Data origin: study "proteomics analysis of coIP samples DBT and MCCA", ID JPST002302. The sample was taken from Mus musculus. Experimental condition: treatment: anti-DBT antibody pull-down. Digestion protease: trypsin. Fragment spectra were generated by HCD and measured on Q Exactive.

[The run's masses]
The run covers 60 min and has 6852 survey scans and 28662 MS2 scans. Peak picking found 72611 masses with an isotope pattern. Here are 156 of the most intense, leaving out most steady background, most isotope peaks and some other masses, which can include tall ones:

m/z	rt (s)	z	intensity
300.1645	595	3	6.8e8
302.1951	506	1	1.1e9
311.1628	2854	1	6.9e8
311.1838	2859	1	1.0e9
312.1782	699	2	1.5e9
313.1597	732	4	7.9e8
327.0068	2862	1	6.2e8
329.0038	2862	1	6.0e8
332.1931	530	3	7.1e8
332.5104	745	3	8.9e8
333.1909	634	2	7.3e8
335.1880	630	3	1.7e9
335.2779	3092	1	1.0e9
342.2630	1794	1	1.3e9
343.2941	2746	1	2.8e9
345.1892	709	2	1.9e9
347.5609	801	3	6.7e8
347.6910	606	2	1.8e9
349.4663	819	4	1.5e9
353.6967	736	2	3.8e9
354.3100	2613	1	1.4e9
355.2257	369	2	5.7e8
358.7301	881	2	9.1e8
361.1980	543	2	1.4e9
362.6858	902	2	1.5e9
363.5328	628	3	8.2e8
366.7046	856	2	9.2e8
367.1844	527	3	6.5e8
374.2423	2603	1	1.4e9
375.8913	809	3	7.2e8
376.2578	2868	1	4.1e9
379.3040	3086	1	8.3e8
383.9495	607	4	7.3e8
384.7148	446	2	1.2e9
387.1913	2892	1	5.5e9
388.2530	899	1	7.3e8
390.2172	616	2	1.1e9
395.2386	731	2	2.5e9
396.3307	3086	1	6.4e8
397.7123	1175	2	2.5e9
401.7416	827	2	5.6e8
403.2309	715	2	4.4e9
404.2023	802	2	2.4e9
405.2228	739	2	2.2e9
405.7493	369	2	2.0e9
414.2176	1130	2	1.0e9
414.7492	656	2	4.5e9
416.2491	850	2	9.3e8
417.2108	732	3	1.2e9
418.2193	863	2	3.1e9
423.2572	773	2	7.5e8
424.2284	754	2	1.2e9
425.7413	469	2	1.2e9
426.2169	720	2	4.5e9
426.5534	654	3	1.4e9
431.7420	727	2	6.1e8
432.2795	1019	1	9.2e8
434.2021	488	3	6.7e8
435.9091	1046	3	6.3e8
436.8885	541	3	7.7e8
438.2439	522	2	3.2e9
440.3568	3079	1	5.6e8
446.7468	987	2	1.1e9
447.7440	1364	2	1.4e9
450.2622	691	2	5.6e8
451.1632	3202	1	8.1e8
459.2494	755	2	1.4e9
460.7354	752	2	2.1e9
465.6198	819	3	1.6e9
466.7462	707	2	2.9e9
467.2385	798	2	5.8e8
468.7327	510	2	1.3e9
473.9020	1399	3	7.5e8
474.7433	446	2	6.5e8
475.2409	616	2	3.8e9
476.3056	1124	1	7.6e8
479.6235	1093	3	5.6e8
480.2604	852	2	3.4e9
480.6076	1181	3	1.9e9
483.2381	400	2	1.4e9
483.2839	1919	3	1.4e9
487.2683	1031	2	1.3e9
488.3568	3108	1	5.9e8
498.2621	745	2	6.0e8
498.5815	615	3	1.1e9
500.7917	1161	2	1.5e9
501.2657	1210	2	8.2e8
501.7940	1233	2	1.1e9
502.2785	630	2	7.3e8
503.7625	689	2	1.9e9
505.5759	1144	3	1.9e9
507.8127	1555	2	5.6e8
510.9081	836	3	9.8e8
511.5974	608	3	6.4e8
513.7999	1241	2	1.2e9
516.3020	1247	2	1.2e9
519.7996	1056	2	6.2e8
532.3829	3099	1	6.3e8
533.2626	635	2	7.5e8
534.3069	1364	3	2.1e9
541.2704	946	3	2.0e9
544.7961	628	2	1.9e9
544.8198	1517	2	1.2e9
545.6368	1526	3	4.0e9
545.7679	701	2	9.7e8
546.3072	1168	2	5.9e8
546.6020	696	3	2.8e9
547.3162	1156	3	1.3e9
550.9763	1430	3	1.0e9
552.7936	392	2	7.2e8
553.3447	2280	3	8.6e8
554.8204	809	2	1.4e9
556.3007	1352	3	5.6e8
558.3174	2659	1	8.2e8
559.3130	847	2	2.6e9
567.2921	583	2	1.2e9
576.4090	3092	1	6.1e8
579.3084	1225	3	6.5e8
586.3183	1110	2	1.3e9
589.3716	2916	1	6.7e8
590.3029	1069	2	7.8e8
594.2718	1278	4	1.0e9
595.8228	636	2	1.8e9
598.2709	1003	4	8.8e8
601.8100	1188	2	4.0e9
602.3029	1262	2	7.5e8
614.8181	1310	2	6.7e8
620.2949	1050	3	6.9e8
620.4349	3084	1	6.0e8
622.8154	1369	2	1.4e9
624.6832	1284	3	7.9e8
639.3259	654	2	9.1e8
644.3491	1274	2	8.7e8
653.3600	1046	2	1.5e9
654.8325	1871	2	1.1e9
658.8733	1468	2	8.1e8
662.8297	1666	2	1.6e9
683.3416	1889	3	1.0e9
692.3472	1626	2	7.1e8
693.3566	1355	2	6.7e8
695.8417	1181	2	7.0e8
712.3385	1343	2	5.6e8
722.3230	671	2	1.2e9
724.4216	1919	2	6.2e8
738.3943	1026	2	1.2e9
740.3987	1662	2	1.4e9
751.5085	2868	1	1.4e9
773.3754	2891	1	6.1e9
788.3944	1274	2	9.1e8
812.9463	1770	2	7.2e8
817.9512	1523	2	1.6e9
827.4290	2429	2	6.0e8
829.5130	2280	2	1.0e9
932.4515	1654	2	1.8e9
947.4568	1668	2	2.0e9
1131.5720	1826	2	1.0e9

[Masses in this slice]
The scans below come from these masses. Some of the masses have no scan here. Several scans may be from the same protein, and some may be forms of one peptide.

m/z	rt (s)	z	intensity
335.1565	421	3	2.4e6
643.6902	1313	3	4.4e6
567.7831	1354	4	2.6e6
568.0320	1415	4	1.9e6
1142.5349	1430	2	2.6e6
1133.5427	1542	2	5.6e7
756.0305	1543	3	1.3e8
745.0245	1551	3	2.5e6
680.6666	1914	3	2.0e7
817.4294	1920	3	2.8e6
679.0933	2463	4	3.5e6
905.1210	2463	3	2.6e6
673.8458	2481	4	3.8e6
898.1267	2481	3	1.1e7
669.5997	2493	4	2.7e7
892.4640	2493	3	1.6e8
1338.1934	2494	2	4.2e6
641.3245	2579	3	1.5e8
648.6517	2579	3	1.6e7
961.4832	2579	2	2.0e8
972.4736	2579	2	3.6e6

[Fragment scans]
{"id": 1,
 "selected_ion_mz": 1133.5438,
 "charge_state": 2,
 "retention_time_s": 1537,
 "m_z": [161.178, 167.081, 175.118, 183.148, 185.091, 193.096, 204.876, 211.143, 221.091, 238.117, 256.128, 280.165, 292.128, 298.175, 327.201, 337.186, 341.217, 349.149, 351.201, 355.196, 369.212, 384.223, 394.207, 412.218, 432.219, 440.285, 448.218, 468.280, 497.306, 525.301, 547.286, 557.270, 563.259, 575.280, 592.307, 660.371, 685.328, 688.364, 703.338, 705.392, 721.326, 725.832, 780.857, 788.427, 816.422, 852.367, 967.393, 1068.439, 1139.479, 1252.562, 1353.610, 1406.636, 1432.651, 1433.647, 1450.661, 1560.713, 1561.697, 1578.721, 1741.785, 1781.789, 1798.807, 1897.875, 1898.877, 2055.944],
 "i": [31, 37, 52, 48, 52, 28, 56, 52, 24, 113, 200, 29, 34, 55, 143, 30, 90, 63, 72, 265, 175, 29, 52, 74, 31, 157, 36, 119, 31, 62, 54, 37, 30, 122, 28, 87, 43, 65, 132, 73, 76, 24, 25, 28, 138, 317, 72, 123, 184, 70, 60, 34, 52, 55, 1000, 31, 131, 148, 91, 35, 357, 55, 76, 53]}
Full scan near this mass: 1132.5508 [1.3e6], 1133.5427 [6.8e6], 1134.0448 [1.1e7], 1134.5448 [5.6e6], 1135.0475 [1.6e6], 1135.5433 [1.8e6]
Assignments: 175.118: y1 | 432.219: y3 | 563.259: y4 | 721.326: y6 | 852.367: y7 | 967.393: y8 | 1068.439: y9 | 1139.479: y10 | 1252.562: y11 | 1353.610: y12 | 1450.661: y13 | 725.832: y13++ | 1578.721: y14 | 1741.785: y15 | 1798.807: y16 | 1897.875: y17 | 2055.944: y19 | 211.143: b2 | 298.175: b3 | 369.212: b4 | 468.280: b5 | 525.301: b6 | 688.364: b7 | 816.422: b8 | 1432.651: y13-H2O | 1433.647: y13-NH3 | 1560.713: y14-H2O | 1561.697: y14-NH3 | 780.857: y14-H2O++ | 1781.789: y16-NH3 | 280.165: b3-H2O | 351.201: b4-H2O | 183.148: a2 | 341.217: a4 | 440.285: a5 | 497.306: a6 | 660.371: a7 | 788.427: a8 | 167.081: internal-PS-H2O | 185.091: internal-PS | 193.096: internal-GY-CO | 221.091: internal-GY | 238.117: internal-PSA-H2O | 256.128: internal-PSA | 292.128: internal-YQ | 349.149: internal-GYQ | 355.196: internal-PSAV | 412.218: internal-PSAVG | 448.218: internal-VGYQ | 575.280: internal-PSAVGY | 1898.877: y17 isotope
Suggested sequence: IPSAVGYQPTLATDMGTMQER
Estimated probability: 0.99

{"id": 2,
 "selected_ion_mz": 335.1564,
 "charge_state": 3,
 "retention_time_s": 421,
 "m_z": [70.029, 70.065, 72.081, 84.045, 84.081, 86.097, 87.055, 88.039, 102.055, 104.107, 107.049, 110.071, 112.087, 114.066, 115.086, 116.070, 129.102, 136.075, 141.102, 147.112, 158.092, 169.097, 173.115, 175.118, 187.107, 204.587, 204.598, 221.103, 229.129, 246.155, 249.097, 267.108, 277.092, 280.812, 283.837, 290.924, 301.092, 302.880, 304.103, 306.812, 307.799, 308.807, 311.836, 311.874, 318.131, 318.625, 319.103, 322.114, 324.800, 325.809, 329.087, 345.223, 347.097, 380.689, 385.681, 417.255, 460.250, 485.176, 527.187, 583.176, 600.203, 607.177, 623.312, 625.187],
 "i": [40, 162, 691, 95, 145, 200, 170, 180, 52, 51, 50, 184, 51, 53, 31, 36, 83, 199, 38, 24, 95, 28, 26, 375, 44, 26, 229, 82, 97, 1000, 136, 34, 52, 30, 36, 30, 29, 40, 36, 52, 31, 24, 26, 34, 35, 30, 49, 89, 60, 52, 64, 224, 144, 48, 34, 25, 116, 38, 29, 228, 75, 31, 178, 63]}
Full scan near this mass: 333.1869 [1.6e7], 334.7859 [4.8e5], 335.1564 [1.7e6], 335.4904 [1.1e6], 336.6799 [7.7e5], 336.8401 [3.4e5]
Assignments: 175.118: y1 | 246.155: y2 | 345.223: y3 | 173.115: y3++ | 460.250: y4 | 623.312: y5 | 380.689: y6++ | 158.092: y1-NH3 | 229.129: y2-NH3 | 527.187: b4-NH3 | 87.055: a1 | 249.097: internal-EH-H2O | 267.108: internal-EH | 72.081: imm(V) | 84.045: imm(E-H2O) | 88.039: imm(D) | 102.055: imm(E) | 110.071: imm(H) | 112.087: imm(R-NH3) | 136.075: imm(Y)
Suggested sequence: NEHYDVAR
Estimated probability: 0.99

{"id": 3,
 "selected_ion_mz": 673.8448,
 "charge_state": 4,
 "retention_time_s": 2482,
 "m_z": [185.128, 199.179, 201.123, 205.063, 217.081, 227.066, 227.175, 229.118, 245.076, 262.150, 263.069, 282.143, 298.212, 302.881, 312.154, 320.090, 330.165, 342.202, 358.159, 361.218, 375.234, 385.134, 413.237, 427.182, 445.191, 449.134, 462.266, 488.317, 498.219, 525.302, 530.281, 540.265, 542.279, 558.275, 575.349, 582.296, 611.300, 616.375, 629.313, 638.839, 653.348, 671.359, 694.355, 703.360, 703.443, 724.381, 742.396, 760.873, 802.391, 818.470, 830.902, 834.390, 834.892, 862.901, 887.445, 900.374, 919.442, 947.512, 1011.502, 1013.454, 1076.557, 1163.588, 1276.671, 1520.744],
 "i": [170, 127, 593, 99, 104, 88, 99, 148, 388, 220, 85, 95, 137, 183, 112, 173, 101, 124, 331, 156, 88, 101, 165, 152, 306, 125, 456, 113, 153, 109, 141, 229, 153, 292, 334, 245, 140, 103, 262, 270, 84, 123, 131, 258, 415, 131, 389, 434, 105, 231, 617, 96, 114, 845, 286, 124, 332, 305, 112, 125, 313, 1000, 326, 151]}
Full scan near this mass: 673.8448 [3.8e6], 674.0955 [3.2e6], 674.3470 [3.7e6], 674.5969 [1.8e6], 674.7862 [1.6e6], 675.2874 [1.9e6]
Assignments: 262.150: y2 | 361.218: y3 | 462.266: y4 | 575.349: y5 | 703.443: y6 | 818.470: y7 | 947.512: y8 | 1076.557: y9 | 1163.588: y10 | 582.296: y10++ | 1276.671: y11 | 638.839: y11++ | 703.360: y12++ | 1520.744: y13 | 760.873: y13++ | 834.390: y14++ | 862.901: y15++ | 919.442: y16++ | 1011.502: y18++ | 201.123: b2 | 330.165: b3 | 445.191: b4 | 558.275: b5 | 671.359: b6 | 742.396: b7 | 694.355: y12-H2O++ | 802.391: y14-CH4SO++ | 830.902: y15-CH4SO++ | 887.445: y16-CH4SO++ | 312.154: b3-H2O | 427.182: b4-H2O | 540.265: b5-H2O | 653.348: b6-H2O | 724.381: b7-H2O | 530.281: a5 | 185.128: internal-IA | 199.179: internal-II-CO | 205.063: internal-GM(ox) | 217.081: internal-SE | 227.175: internal-II | 229.118: internal-DI | 245.076: internal-Q(deam)D | 263.069: internal-M(ox)D | 298.212: internal-IIA | 320.090: internal-GM(ox)D | 342.202: internal-DII | 358.159: internal-LQ(deam)D | 413.237: internal-DIIA | 449.134: internal-GM(ox)DE | 834.892: y14++ isotope
Suggested sequence: SLQ(deam)DIIAILGM(ox)DELSEEDKLTVSR
Estimated probability: 0.99

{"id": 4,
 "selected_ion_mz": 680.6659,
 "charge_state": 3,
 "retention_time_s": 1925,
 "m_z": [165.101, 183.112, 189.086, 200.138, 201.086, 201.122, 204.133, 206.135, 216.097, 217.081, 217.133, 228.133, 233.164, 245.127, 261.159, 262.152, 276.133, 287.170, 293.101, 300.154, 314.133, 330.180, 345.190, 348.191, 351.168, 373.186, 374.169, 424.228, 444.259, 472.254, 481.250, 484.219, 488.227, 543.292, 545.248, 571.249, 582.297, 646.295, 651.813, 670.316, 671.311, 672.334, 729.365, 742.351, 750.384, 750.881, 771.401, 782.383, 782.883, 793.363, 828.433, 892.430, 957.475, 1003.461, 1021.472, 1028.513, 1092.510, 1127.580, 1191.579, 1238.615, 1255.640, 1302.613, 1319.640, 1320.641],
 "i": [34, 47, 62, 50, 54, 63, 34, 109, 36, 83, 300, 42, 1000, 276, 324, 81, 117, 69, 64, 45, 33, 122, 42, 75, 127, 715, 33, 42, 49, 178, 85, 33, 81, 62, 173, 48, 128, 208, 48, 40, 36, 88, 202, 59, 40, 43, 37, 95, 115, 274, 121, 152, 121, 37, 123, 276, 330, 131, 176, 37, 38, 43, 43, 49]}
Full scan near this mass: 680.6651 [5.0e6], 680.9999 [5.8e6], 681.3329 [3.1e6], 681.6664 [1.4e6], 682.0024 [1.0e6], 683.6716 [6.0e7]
Assignments: 204.133: y2 | 351.168: y3 | 488.227: y4 | 545.248: y5 | 646.295: y6 | 793.363: y7 | 892.430: y8 | 1021.472: y9 | 1092.510: y10 | 1191.579: y11 | 1319.640: y12 | 782.383: y14++ | 261.159: b2 | 348.191: b3 | 287.170: y3-CH4SO | 424.228: y4-CH4SO | 481.250: y5-CH4SO | 582.297: y6-CH4SO | 729.365: y7-CH4SO | 828.433: y8-CH4SO | 957.475: y9-CH4SO | 1003.461: y9-H2O | 1028.513: y10-CH4SO | 1127.580: y11-CH4SO | 1255.640: y12-CH4SO | 1302.613: y12-NH3 | 651.813: y12-NH3++ | 750.384: y14-CH4SO++ | 330.180: b3-H2O | 233.164: a2 | 183.112: internal-LS-H2O | 189.086: internal-SQ(deam)-CO | 200.138: internal-QV-CO | 201.086: internal-AE | 201.122: internal-LS | 217.081: internal-SQ(deam) | 217.133: internal-PF-CO | 228.133: internal-QV | 245.127: internal-PF | 276.133: internal-FQ | 300.154: internal-VAE | 314.133: internal-SQ(deam)P | 373.186: internal-PFQ | 374.169: internal-Q(deam)PF | 472.254: internal-PFQV | 543.292: internal-PFQVA | 672.334: internal-PFQVAE | 750.881: y14-CH4SO++ isotope | 782.883: y14++ isotope | 1320.641: y12 isotope
Suggested sequence: FLSQ(deam)PFQVAEVFTGHM(ox)GK
Estimated probability: 0.80
Other contenders: FLSQPFQVAEVFTGHM(ox)GK at M+1 - 0.10; FLSQPFQ(deam)VAEVFTGHM(ox)GK - 0.05

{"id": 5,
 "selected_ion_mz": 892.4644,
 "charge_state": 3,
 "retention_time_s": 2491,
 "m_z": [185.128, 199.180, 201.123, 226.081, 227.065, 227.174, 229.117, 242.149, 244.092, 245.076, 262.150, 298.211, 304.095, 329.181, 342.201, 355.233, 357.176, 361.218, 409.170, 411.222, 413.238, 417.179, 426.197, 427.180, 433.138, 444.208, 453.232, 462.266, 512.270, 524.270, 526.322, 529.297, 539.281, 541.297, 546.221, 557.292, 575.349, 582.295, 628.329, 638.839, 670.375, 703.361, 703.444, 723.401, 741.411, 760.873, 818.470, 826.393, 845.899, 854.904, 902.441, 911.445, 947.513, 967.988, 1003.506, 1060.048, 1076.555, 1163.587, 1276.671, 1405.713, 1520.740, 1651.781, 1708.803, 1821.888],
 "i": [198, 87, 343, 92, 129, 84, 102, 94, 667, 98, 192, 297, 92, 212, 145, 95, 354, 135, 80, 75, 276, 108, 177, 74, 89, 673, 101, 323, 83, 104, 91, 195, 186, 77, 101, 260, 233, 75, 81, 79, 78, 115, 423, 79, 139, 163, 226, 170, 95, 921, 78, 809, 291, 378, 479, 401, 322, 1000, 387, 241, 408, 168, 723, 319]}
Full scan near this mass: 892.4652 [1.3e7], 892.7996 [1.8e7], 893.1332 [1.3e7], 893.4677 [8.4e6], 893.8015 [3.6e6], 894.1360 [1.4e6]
Relative to scan 3, the neutral mass is about 16.98 Da lighter. The peaks in common include scan 3's y9, y10, y10++, y11, y11++, y12++, y13 and y13++.
Assignments: 262.150: y2 | 361.218: y3 | 462.266: y4 | 575.349: y5 | 703.444: y6 | 818.470: y7 | 947.513: y8 | 1076.555: y9 | 1163.587: y10 | 582.295: y10++ | 1276.671: y11 | 638.839: y11++ | 1405.713: y12 | 703.361: y12++ | 1520.740: y13 | 760.873: y13++ | 1651.781: y14 | 826.393: y14++ | 1708.803: y15 | 854.904: y15++ | 1821.888: y16 | 911.445: y16++ | 967.988: y17++ | 1003.506: y18++ | 1060.048: y19++ | 201.123: b2 | 329.181: b3 | 444.208: b4 | 557.292: b5 | 670.375: b6 | 741.411: b7 | 845.899: y15-H2O++ | 902.441: y16-H2O++ | 426.197: b4-H2O | 427.180: b4-NH3 | 539.281: b5-H2O | 723.401: b7-H2O | 529.297: a5 | 185.128: internal-IA | 199.180: internal-II-CO | 227.065: internal-DE-H2O | 227.174: internal-II | 229.117: internal-DI | 242.149: internal-LQ | 244.092: internal-QD | 245.076: internal-DE | 298.211: internal-IIA | 304.095: internal-GMD | 342.201: internal-DII | 355.233: internal-AILG | 357.176: internal-LQD | 413.238: internal-DIIA | 417.179: internal-LGMD | 433.138: internal-GMDE
Suggested sequence: SLQDIIAILGMDELSEEDKLTVSR
Estimated probability: 0.99

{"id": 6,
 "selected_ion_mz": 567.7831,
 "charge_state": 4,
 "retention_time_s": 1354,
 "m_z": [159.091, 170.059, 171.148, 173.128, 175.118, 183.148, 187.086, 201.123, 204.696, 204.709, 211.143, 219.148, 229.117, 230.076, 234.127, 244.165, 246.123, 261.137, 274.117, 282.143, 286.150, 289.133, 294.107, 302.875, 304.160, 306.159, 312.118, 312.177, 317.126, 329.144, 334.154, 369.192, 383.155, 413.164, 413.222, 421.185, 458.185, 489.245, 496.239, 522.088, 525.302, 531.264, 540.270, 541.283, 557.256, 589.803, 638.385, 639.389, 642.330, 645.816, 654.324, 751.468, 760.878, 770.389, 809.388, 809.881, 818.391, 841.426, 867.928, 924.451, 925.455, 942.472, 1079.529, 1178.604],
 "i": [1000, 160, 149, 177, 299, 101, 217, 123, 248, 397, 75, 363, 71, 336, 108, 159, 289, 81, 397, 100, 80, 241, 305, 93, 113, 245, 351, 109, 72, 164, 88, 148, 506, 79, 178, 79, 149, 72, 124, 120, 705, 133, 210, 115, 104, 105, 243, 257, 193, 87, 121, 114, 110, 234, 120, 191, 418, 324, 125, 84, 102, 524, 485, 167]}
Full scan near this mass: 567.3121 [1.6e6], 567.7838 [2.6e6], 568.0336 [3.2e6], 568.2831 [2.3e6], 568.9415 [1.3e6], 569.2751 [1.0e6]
Assignments: 175.118: y1 | 312.177: y2 | 413.222: y3 | 541.283: y4 | 642.330: y5 | 770.389: y6 | 841.426: y7 | 942.472: y8 | 1079.529: y9 | 540.270: y9++ | 1178.604: y10 | 589.803: y10++ | 654.324: y11++ | 760.878: y13++ | 818.391: y14++ | 867.928: y15++ | 201.123: b2 | 531.264: y9-H2O++ | 645.816: y11-NH3++ | 809.388: y14-H2O++ | 809.881: y14-NH3++ | 369.192: b3-H2O | 173.128: a2 | 229.117: internal-VE | 230.076: internal-N(deam)N | 246.123: internal-SW-CO | 274.117: internal-SW | 306.159: internal-WF-CO | 329.144: internal-VN(deam)N | 334.154: internal-WF | 421.185: internal-SWF | 458.185: internal-N(deam)NVE | 159.091: imm(W)
Suggested sequence: ISWFVN(deam)NVEVHTAQTQTHR
Estimated probability: 0.90
Other contenders: ISWFVNN(deam)VEVHTAQTQTHR - 0.05

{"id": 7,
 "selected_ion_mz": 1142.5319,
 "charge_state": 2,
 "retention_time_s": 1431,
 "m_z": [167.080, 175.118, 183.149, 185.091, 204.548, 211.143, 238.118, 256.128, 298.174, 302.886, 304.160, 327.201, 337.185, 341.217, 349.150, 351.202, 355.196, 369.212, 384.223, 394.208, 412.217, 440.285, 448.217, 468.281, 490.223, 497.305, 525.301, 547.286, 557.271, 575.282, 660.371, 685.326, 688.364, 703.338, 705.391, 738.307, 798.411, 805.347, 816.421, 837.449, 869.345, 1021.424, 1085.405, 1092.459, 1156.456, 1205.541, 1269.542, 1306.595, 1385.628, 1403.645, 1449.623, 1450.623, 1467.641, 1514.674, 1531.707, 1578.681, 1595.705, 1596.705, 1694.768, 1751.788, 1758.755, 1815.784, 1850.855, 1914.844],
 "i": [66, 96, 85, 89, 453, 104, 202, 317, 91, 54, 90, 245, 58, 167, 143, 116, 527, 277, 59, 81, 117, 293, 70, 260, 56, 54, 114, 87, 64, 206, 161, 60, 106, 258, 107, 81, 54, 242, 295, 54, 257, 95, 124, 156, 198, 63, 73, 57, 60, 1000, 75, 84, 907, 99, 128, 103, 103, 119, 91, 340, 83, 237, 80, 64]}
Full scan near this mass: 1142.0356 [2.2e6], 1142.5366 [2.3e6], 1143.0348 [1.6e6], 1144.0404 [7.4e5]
Assignments: 175.118: y1 | 304.160: y2 | 738.307: y6 | 869.345: y7 | 1156.456: y10 | 1269.542: y11 | 1467.641: y13 | 1595.705: y14 | 1758.755: y15 | 1815.784: y16 | 1914.844: y17 | 211.143: b2 | 298.174: b3 | 369.212: b4 | 468.281: b5 | 525.301: b6 | 688.364: b7 | 816.421: b8 | 1850.855: b18 | 805.347: y7-CH4SO | 1021.424: y9-CH4SO | 1092.459: y10-CH4SO | 1205.541: y11-CH4SO | 1306.595: y12-CH4SO | 1403.645: y13-CH4SO | 1449.623: y13-H2O | 1450.623: y13-NH3 | 1531.707: y14-CH4SO | 1578.681: y14-NH3 | 1694.768: y15-CH4SO | 1751.788: y16-CH4SO | 351.202: b4-H2O | 798.411: b8-H2O | 183.149: a2 | 341.217: a4 | 440.285: a5 | 497.305: a6 | 660.371: a7 | 238.118: internal-PSA-H2O | 256.128: internal-PSA | 349.150: internal-GYQ | 355.196: internal-PSAV | 412.217: internal-PSAVG | 448.217: internal-VGYQ | 575.282: internal-PSAVGY | 1596.705: y14 isotope
Suggested sequence: IPSAVGYQPTLATDMGTM(ox)Q(deam)ER at M+1
Estimated probability: 0.90

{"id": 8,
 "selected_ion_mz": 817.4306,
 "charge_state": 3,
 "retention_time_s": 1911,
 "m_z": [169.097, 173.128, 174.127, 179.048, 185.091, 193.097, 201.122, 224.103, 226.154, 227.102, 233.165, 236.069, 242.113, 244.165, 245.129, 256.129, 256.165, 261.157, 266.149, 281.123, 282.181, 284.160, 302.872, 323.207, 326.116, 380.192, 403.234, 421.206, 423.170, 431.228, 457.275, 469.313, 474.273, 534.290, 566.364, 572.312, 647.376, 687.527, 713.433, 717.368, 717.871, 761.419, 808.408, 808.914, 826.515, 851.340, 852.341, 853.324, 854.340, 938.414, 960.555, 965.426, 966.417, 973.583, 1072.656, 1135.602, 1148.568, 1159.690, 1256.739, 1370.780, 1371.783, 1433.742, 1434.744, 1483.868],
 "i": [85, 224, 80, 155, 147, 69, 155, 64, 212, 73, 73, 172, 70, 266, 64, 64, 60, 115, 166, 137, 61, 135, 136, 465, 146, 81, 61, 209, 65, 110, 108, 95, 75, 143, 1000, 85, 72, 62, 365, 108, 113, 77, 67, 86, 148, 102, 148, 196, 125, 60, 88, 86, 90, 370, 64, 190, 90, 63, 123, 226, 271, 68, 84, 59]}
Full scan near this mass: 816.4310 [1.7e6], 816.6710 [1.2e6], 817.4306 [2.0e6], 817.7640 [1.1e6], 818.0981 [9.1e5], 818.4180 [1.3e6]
Assignments: 244.165: y2 | 469.313: y4 | 566.364: y5 | 713.433: y6 | 826.515: y7 | 973.583: y8 | 1072.656: y9 | 1159.690: y10 | 1256.739: y11 | 1370.780: y13 | 1483.868: y14 | 242.113: b3 | 854.340: b9 | 226.154: y2-H2O | 224.103: b3-H2O | 266.149: internal-PSV-H2O | 284.160: internal-PSV | 323.207: internal-PPK | 431.228: internal-PSVF | 1371.783: y13 isotope
Suggested sequence: PGSSC(cam)PPGNILGGPSVFIFPPKPK
Estimated probability: 0.99

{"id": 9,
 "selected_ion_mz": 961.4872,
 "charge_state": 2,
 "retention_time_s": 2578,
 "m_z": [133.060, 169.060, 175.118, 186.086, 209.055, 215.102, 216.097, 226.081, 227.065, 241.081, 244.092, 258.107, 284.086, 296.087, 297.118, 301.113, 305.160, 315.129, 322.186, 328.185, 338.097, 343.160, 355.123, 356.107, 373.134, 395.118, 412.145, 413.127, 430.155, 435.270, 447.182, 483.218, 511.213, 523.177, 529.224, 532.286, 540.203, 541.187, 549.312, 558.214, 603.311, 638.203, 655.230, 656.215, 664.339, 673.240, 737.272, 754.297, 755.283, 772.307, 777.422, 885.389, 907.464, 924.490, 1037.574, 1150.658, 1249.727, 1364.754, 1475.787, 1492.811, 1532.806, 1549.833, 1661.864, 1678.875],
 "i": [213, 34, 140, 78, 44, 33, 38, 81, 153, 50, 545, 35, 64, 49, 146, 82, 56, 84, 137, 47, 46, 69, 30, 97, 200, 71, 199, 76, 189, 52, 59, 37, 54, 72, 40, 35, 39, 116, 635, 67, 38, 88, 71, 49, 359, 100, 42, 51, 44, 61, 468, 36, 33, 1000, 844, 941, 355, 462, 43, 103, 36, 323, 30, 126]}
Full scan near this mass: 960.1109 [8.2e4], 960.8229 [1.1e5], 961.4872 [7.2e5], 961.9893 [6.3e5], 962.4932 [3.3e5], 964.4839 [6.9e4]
Assignments: 175.118: y1 | 322.186: y2 | 435.270: y3 | 549.312: y4 | 664.339: y5 | 777.422: y6 | 924.490: y7 | 1037.574: y8 | 1150.658: y9 | 1249.727: y10 | 1364.754: y11 | 1492.811: y12 | 1549.833: y13 | 1678.875: y14 | 244.092: b2 | 373.134: b3 | 430.155: b4 | 558.214: b5 | 673.240: b6 | 772.307: b7 | 885.389: b8 | 305.160: y2-NH3 | 532.286: y4-NH3 | 907.464: y7-NH3 | 1475.787: y12-NH3 | 1532.806: y13-NH3 | 226.081: b2-H2O | 227.065: b2-NH3 | 355.123: b3-H2O | 356.107: b3-NH3 | 412.145: b4-H2O | 413.127: b4-NH3 | 540.203: b5-H2O | 541.187: b5-NH3 | 655.230: b6-H2O | 656.215: b6-NH3 | 754.297: b7-H2O | 755.283: b7-NH3 | 216.097: a2 | 186.086: internal-GQ | 215.102: internal-DV | 258.107: internal-QE | 297.118: internal-QEG-H2O | 301.113: internal-GQD | 315.129: internal-QEG | 328.185: internal-DVL | 343.160: internal-QDV
Suggested sequence: DQEGQDVLLFIDNIFR
Estimated probability: 0.99

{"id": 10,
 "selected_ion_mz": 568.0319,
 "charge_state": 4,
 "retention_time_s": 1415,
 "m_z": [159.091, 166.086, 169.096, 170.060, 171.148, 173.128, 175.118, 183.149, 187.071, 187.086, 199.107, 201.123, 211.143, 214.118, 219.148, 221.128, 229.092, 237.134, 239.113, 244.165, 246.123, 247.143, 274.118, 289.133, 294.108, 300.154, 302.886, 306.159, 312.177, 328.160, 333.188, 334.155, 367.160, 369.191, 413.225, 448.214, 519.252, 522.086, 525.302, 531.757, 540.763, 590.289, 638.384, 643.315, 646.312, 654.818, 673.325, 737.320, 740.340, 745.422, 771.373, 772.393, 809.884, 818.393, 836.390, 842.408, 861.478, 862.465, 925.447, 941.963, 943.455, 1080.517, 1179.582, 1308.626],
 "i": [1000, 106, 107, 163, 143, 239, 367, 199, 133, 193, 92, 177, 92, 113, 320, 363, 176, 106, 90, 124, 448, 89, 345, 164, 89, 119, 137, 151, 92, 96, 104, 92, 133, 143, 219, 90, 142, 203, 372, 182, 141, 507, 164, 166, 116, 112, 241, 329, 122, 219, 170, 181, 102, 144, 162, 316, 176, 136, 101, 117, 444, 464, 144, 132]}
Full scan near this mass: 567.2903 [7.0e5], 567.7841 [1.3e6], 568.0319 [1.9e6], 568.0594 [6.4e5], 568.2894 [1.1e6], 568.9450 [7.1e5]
Assignments: 175.118: y1 | 312.177: y2 | 413.225: y3 | 643.315: y5 | 771.373: y6 | 842.408: y7 | 943.455: y8 | 1080.517: y9 | 540.763: y9++ | 1179.582: y10 | 590.289: y10++ | 1308.626: y11 | 654.818: y11++ | 818.393: y14++ | 201.123: b2 | 925.447: y8-H2O | 531.757: y9-H2O++ | 809.884: y14-NH3++ | 369.191: b3-H2O | 173.128: a2 | 214.118: internal-VN | 219.148: internal-FV-CO | 229.092: internal-NN | 237.134: internal-VH | 239.113: internal-HT | 246.123: internal-SW-CO | 247.143: internal-FV | 274.118: internal-SW | 306.159: internal-WF-CO | 328.160: internal-VNN | 334.155: internal-WF | 159.091: imm(W)
Suggested sequence: ISWFVNNVEVHTAQTQ(deam)THR at M+1
Estimated probability: 0.85

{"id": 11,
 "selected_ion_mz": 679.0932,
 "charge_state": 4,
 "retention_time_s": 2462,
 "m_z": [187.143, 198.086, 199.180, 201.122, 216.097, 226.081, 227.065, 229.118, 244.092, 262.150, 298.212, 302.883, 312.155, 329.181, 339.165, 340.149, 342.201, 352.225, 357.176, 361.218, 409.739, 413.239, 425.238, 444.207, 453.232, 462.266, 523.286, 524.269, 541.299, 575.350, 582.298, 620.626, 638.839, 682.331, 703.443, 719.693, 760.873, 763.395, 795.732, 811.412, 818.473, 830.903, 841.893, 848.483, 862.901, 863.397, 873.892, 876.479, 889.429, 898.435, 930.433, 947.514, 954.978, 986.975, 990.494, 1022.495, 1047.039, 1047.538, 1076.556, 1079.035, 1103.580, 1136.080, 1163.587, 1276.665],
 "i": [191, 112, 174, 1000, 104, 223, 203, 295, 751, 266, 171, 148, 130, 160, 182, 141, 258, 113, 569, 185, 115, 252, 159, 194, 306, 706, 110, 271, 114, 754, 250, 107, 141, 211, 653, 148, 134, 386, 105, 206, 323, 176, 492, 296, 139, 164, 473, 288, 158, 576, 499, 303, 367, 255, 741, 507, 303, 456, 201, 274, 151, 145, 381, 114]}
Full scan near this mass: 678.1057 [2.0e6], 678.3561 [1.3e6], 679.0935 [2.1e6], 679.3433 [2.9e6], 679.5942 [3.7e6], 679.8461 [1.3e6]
Against scan 3, the neutral mass is about 20.99 Da heavier. Recurring here: that scan's y6, y7, y8, y9, y10, y10++, y11 and y11++.
Assignments: 262.150: y2 | 361.218: y3 | 462.266: y4 | 575.350: y5 | 703.443: y6 | 352.225: y6++ | 818.473: y7 | 409.739: y7++ | 947.514: y8 | 1076.556: y9 | 1163.587: y10 | 582.298: y10++ | 1276.665: y11 | 638.839: y11++ | 873.892: y15++ | 930.433: y16++ | 620.626: y16+++ | 986.975: y17++ | 1022.495: y18++ | 1079.035: y19++ | 719.693: y19+++ | 795.732: y21+++ | 201.122: b2 | 329.181: b3 | 444.207: b4 | 841.893: y15-CH4SO++ | 898.435: y16-CH4SO++ | 954.978: y17-CH4SO++ | 990.494: y18-CH4SO++ | 1047.039: y19-CH4SO++ | 312.155: b3-NH3 | 216.097: internal-QD-CO | 229.118: internal-DI | 244.092: internal-QD | 298.212: internal-IIA | 342.201: internal-DII | 357.176: internal-LQD | 413.239: internal-DIIA | 1047.538: y19-CH4SO++ isotope
Suggested sequence: SLQDIIAILGM(ox)DELSEEDKLTVSR plus a sodium ion in place of a proton (+21.982 Da), site not determined
Estimated probability: 0.90

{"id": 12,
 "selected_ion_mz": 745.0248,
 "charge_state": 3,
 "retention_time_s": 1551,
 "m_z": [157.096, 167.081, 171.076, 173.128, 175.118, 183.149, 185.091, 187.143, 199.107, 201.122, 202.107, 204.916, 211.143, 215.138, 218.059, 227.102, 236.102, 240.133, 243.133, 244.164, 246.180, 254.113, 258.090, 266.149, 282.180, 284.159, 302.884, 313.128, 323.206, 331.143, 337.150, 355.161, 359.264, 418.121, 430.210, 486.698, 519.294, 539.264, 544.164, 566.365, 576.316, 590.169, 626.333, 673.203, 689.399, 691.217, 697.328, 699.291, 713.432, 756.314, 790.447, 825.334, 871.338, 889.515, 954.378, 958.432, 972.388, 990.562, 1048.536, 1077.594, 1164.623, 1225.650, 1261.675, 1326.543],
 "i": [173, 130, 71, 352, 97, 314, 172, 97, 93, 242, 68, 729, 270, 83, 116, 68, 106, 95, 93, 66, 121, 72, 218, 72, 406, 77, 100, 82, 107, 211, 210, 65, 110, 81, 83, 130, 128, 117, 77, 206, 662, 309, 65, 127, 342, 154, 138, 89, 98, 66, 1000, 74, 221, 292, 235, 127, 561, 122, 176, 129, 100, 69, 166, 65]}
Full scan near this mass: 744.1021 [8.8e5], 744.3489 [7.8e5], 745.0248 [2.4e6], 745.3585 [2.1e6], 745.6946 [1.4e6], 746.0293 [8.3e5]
Assignments: 246.180: y2 | 359.264: y3 | 519.294: y4 | 576.316: y5 | 689.399: y6 | 790.447: y7 | 889.515: y8 | 990.562: y9 | 1077.594: y10 | 1164.623: y11 | 1261.675: y12 | 211.143: b2 | 282.180: b3 | 539.264: b5 | 699.291: b6 | 756.314: b7 | 871.338: b8 | 972.388: b9 | 954.378: b9-H2O | 1326.543: b13-H2O | 183.149: a2 | 157.096: internal-PS-CO | 167.081: internal-PS-H2O | 173.128: internal-TV-CO | 185.091: internal-PS | 187.143: internal-TL-CO | 199.107: internal-TP | 201.122: internal-TV | 215.138: internal-TL | 218.059: internal-C(cam)G | 258.090: internal-PC(cam) | 331.143: internal-LGC(cam) | 418.121: internal-PC(cam)C(cam) | 430.210: internal-GC(cam)LV | 590.169: internal-PC(cam)C(cam)GD | 691.217: internal-PC(cam)C(cam)GDT
Suggested sequence: PLAPC(cam)C(cam)GDTPSSTVTLGC(cam)LVK
Estimated probability: 0.99

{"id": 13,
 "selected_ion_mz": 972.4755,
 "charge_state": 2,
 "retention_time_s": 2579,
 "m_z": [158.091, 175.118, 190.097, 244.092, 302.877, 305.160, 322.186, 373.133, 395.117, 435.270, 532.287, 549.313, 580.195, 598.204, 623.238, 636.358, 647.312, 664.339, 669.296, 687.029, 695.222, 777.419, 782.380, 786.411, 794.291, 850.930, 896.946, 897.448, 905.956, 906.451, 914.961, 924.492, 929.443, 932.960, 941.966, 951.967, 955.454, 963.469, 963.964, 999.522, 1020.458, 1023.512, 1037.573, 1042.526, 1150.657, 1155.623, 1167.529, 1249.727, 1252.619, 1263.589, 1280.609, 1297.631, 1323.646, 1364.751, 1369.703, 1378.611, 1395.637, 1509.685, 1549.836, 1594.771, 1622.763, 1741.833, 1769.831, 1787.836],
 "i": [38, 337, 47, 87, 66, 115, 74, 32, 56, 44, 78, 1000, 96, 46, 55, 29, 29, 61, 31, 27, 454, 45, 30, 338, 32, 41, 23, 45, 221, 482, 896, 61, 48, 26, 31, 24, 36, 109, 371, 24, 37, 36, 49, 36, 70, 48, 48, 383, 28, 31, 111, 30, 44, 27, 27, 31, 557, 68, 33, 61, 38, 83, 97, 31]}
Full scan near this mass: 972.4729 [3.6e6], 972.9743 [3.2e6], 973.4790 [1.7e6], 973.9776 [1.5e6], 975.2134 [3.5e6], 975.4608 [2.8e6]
Compared with scan 9, this peptide measures about 21.98 Da heavier. Shared peaks include scan 9's y5, y6, y7, y8, y9, y10, y11 and y13. Shifted by that mass: scan 9's b3 to 395.117, b5 to 580.195, b6 to 695.222, b7 to 794.291.
Assignments: 175.118: y1 | 322.186: y2 | 435.270: y3 | 549.313: y4 | 664.339: y5 | 777.419: y6 | 924.492: y7 | 1037.573: y8 | 1150.657: y9 | 1249.727: y10 | 1364.751: y11 | 1549.836: y13 | 850.930: y14++ | 914.961: y15++ | 244.092: b2 | 395.117: b3 | 580.195: b5 | 695.222: b6 | 794.291: b7 | 1020.458: b9 | 1167.529: b10 | 1280.609: b11 | 1395.637: b12 | 1509.685: b13 | 1622.763: b14 | 1769.831: b15 | 158.091: y1-NH3 | 305.160: y2-NH3 | 532.287: y4-NH3 | 647.312: y5-NH3 | 905.956: y15-H2O++ | 906.451: y15-NH3++ | 1263.589: b11-NH3 | 1378.611: b12-NH3 | 1252.619: a11 | 1594.771: a14 | 1741.833: a15 | 963.469: precursor-H2O++ | 963.964: precursor-NH3++
Suggested sequence: DQEGQDVLLFIDNIFR plus a sodium ion in place of a proton (+21.982 Da), site not determined
Estimated probability: 0.90

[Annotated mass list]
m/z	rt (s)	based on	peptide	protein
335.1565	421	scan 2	NEHYDVAR	Atp5f1b
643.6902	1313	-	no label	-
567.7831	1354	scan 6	ISWFVN(deam)NVEVHTAQTQTHR (site uncertain)	Ighg2b (or a close relative)
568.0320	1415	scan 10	ISWFVNNVEVHTAQTQ(deam)THR at M+1	Ighg2b (or a close relative)
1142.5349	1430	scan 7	IPSAVGYQPTLATDMGTM(ox)Q(deam)ER at M+1	Atp5f1b
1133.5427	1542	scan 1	IPSAVGYQPTLATDMGTMQER	Atp5f1b
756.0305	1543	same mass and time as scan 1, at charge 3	IPSAVGYQPTLATDMGTMQER	Atp5f1b
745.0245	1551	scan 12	PLAPC(cam)C(cam)GDTPSSTVTLGC(cam)LVK	-
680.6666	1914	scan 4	FLSQ(deam)PFQVAEVFTGHM(ox)GK (modification uncertain)	Atp5f1b
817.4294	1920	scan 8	PGSSC(cam)PPGNILGGPSVFIFPPKPK	Ig gamma-3 chain C region (P03987)
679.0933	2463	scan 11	SLQDIIAILGM(ox)DELSEEDKLTVSR, carrying a sodium ion in place of a proton (+21.982 Da) at an undetermined site	Atp5f1b
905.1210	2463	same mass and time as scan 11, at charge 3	SLQDIIAILGM(ox)DELSEEDKLTVSR with a sodium ion in place of a proton (+21.982 Da); the site is not settled	Atp5f1b
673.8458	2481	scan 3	SLQ(deam)DIIAILGM(ox)DELSEEDKLTVSR	Atp5f1b
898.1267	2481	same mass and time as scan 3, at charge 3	SLQ(deam)DIIAILGM(ox)DELSEEDKLTVSR	Atp5f1b
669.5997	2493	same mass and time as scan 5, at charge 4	SLQDIIAILGMDELSEEDKLTVSR	Atp5f1b
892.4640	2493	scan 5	SLQDIIAILGMDELSEEDKLTVSR	Atp5f1b
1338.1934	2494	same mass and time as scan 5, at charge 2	SLQDIIAILGMDELSEEDKLTVSR	Atp5f1b
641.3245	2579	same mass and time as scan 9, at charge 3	DQEGQDVLLFIDNIFR	Atp5f1b
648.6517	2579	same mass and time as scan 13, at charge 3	DQEGQDVLLFIDNIFR + a sodium ion in place of a proton (+21.982 Da) (site open)	Atp5f1b
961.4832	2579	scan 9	DQEGQDVLLFIDNIFR	Atp5f1b
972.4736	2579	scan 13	DQEGQDVLLFIDNIFR with a sodium ion in place of a proton (+21.982 Da); the site is not settled	Atp5f1b

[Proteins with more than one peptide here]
- Scans 1, 2, 3, 4, 5, 7, 9, 11 and 13: 5 peptides of ATP synthase F(1) complex catalytic subunit beta, mitochondrial (Atp5f1b, P56480). These scans cover residues 295-310, 325-345, 415-422, 433-456 and 463-480 of its 529 residues.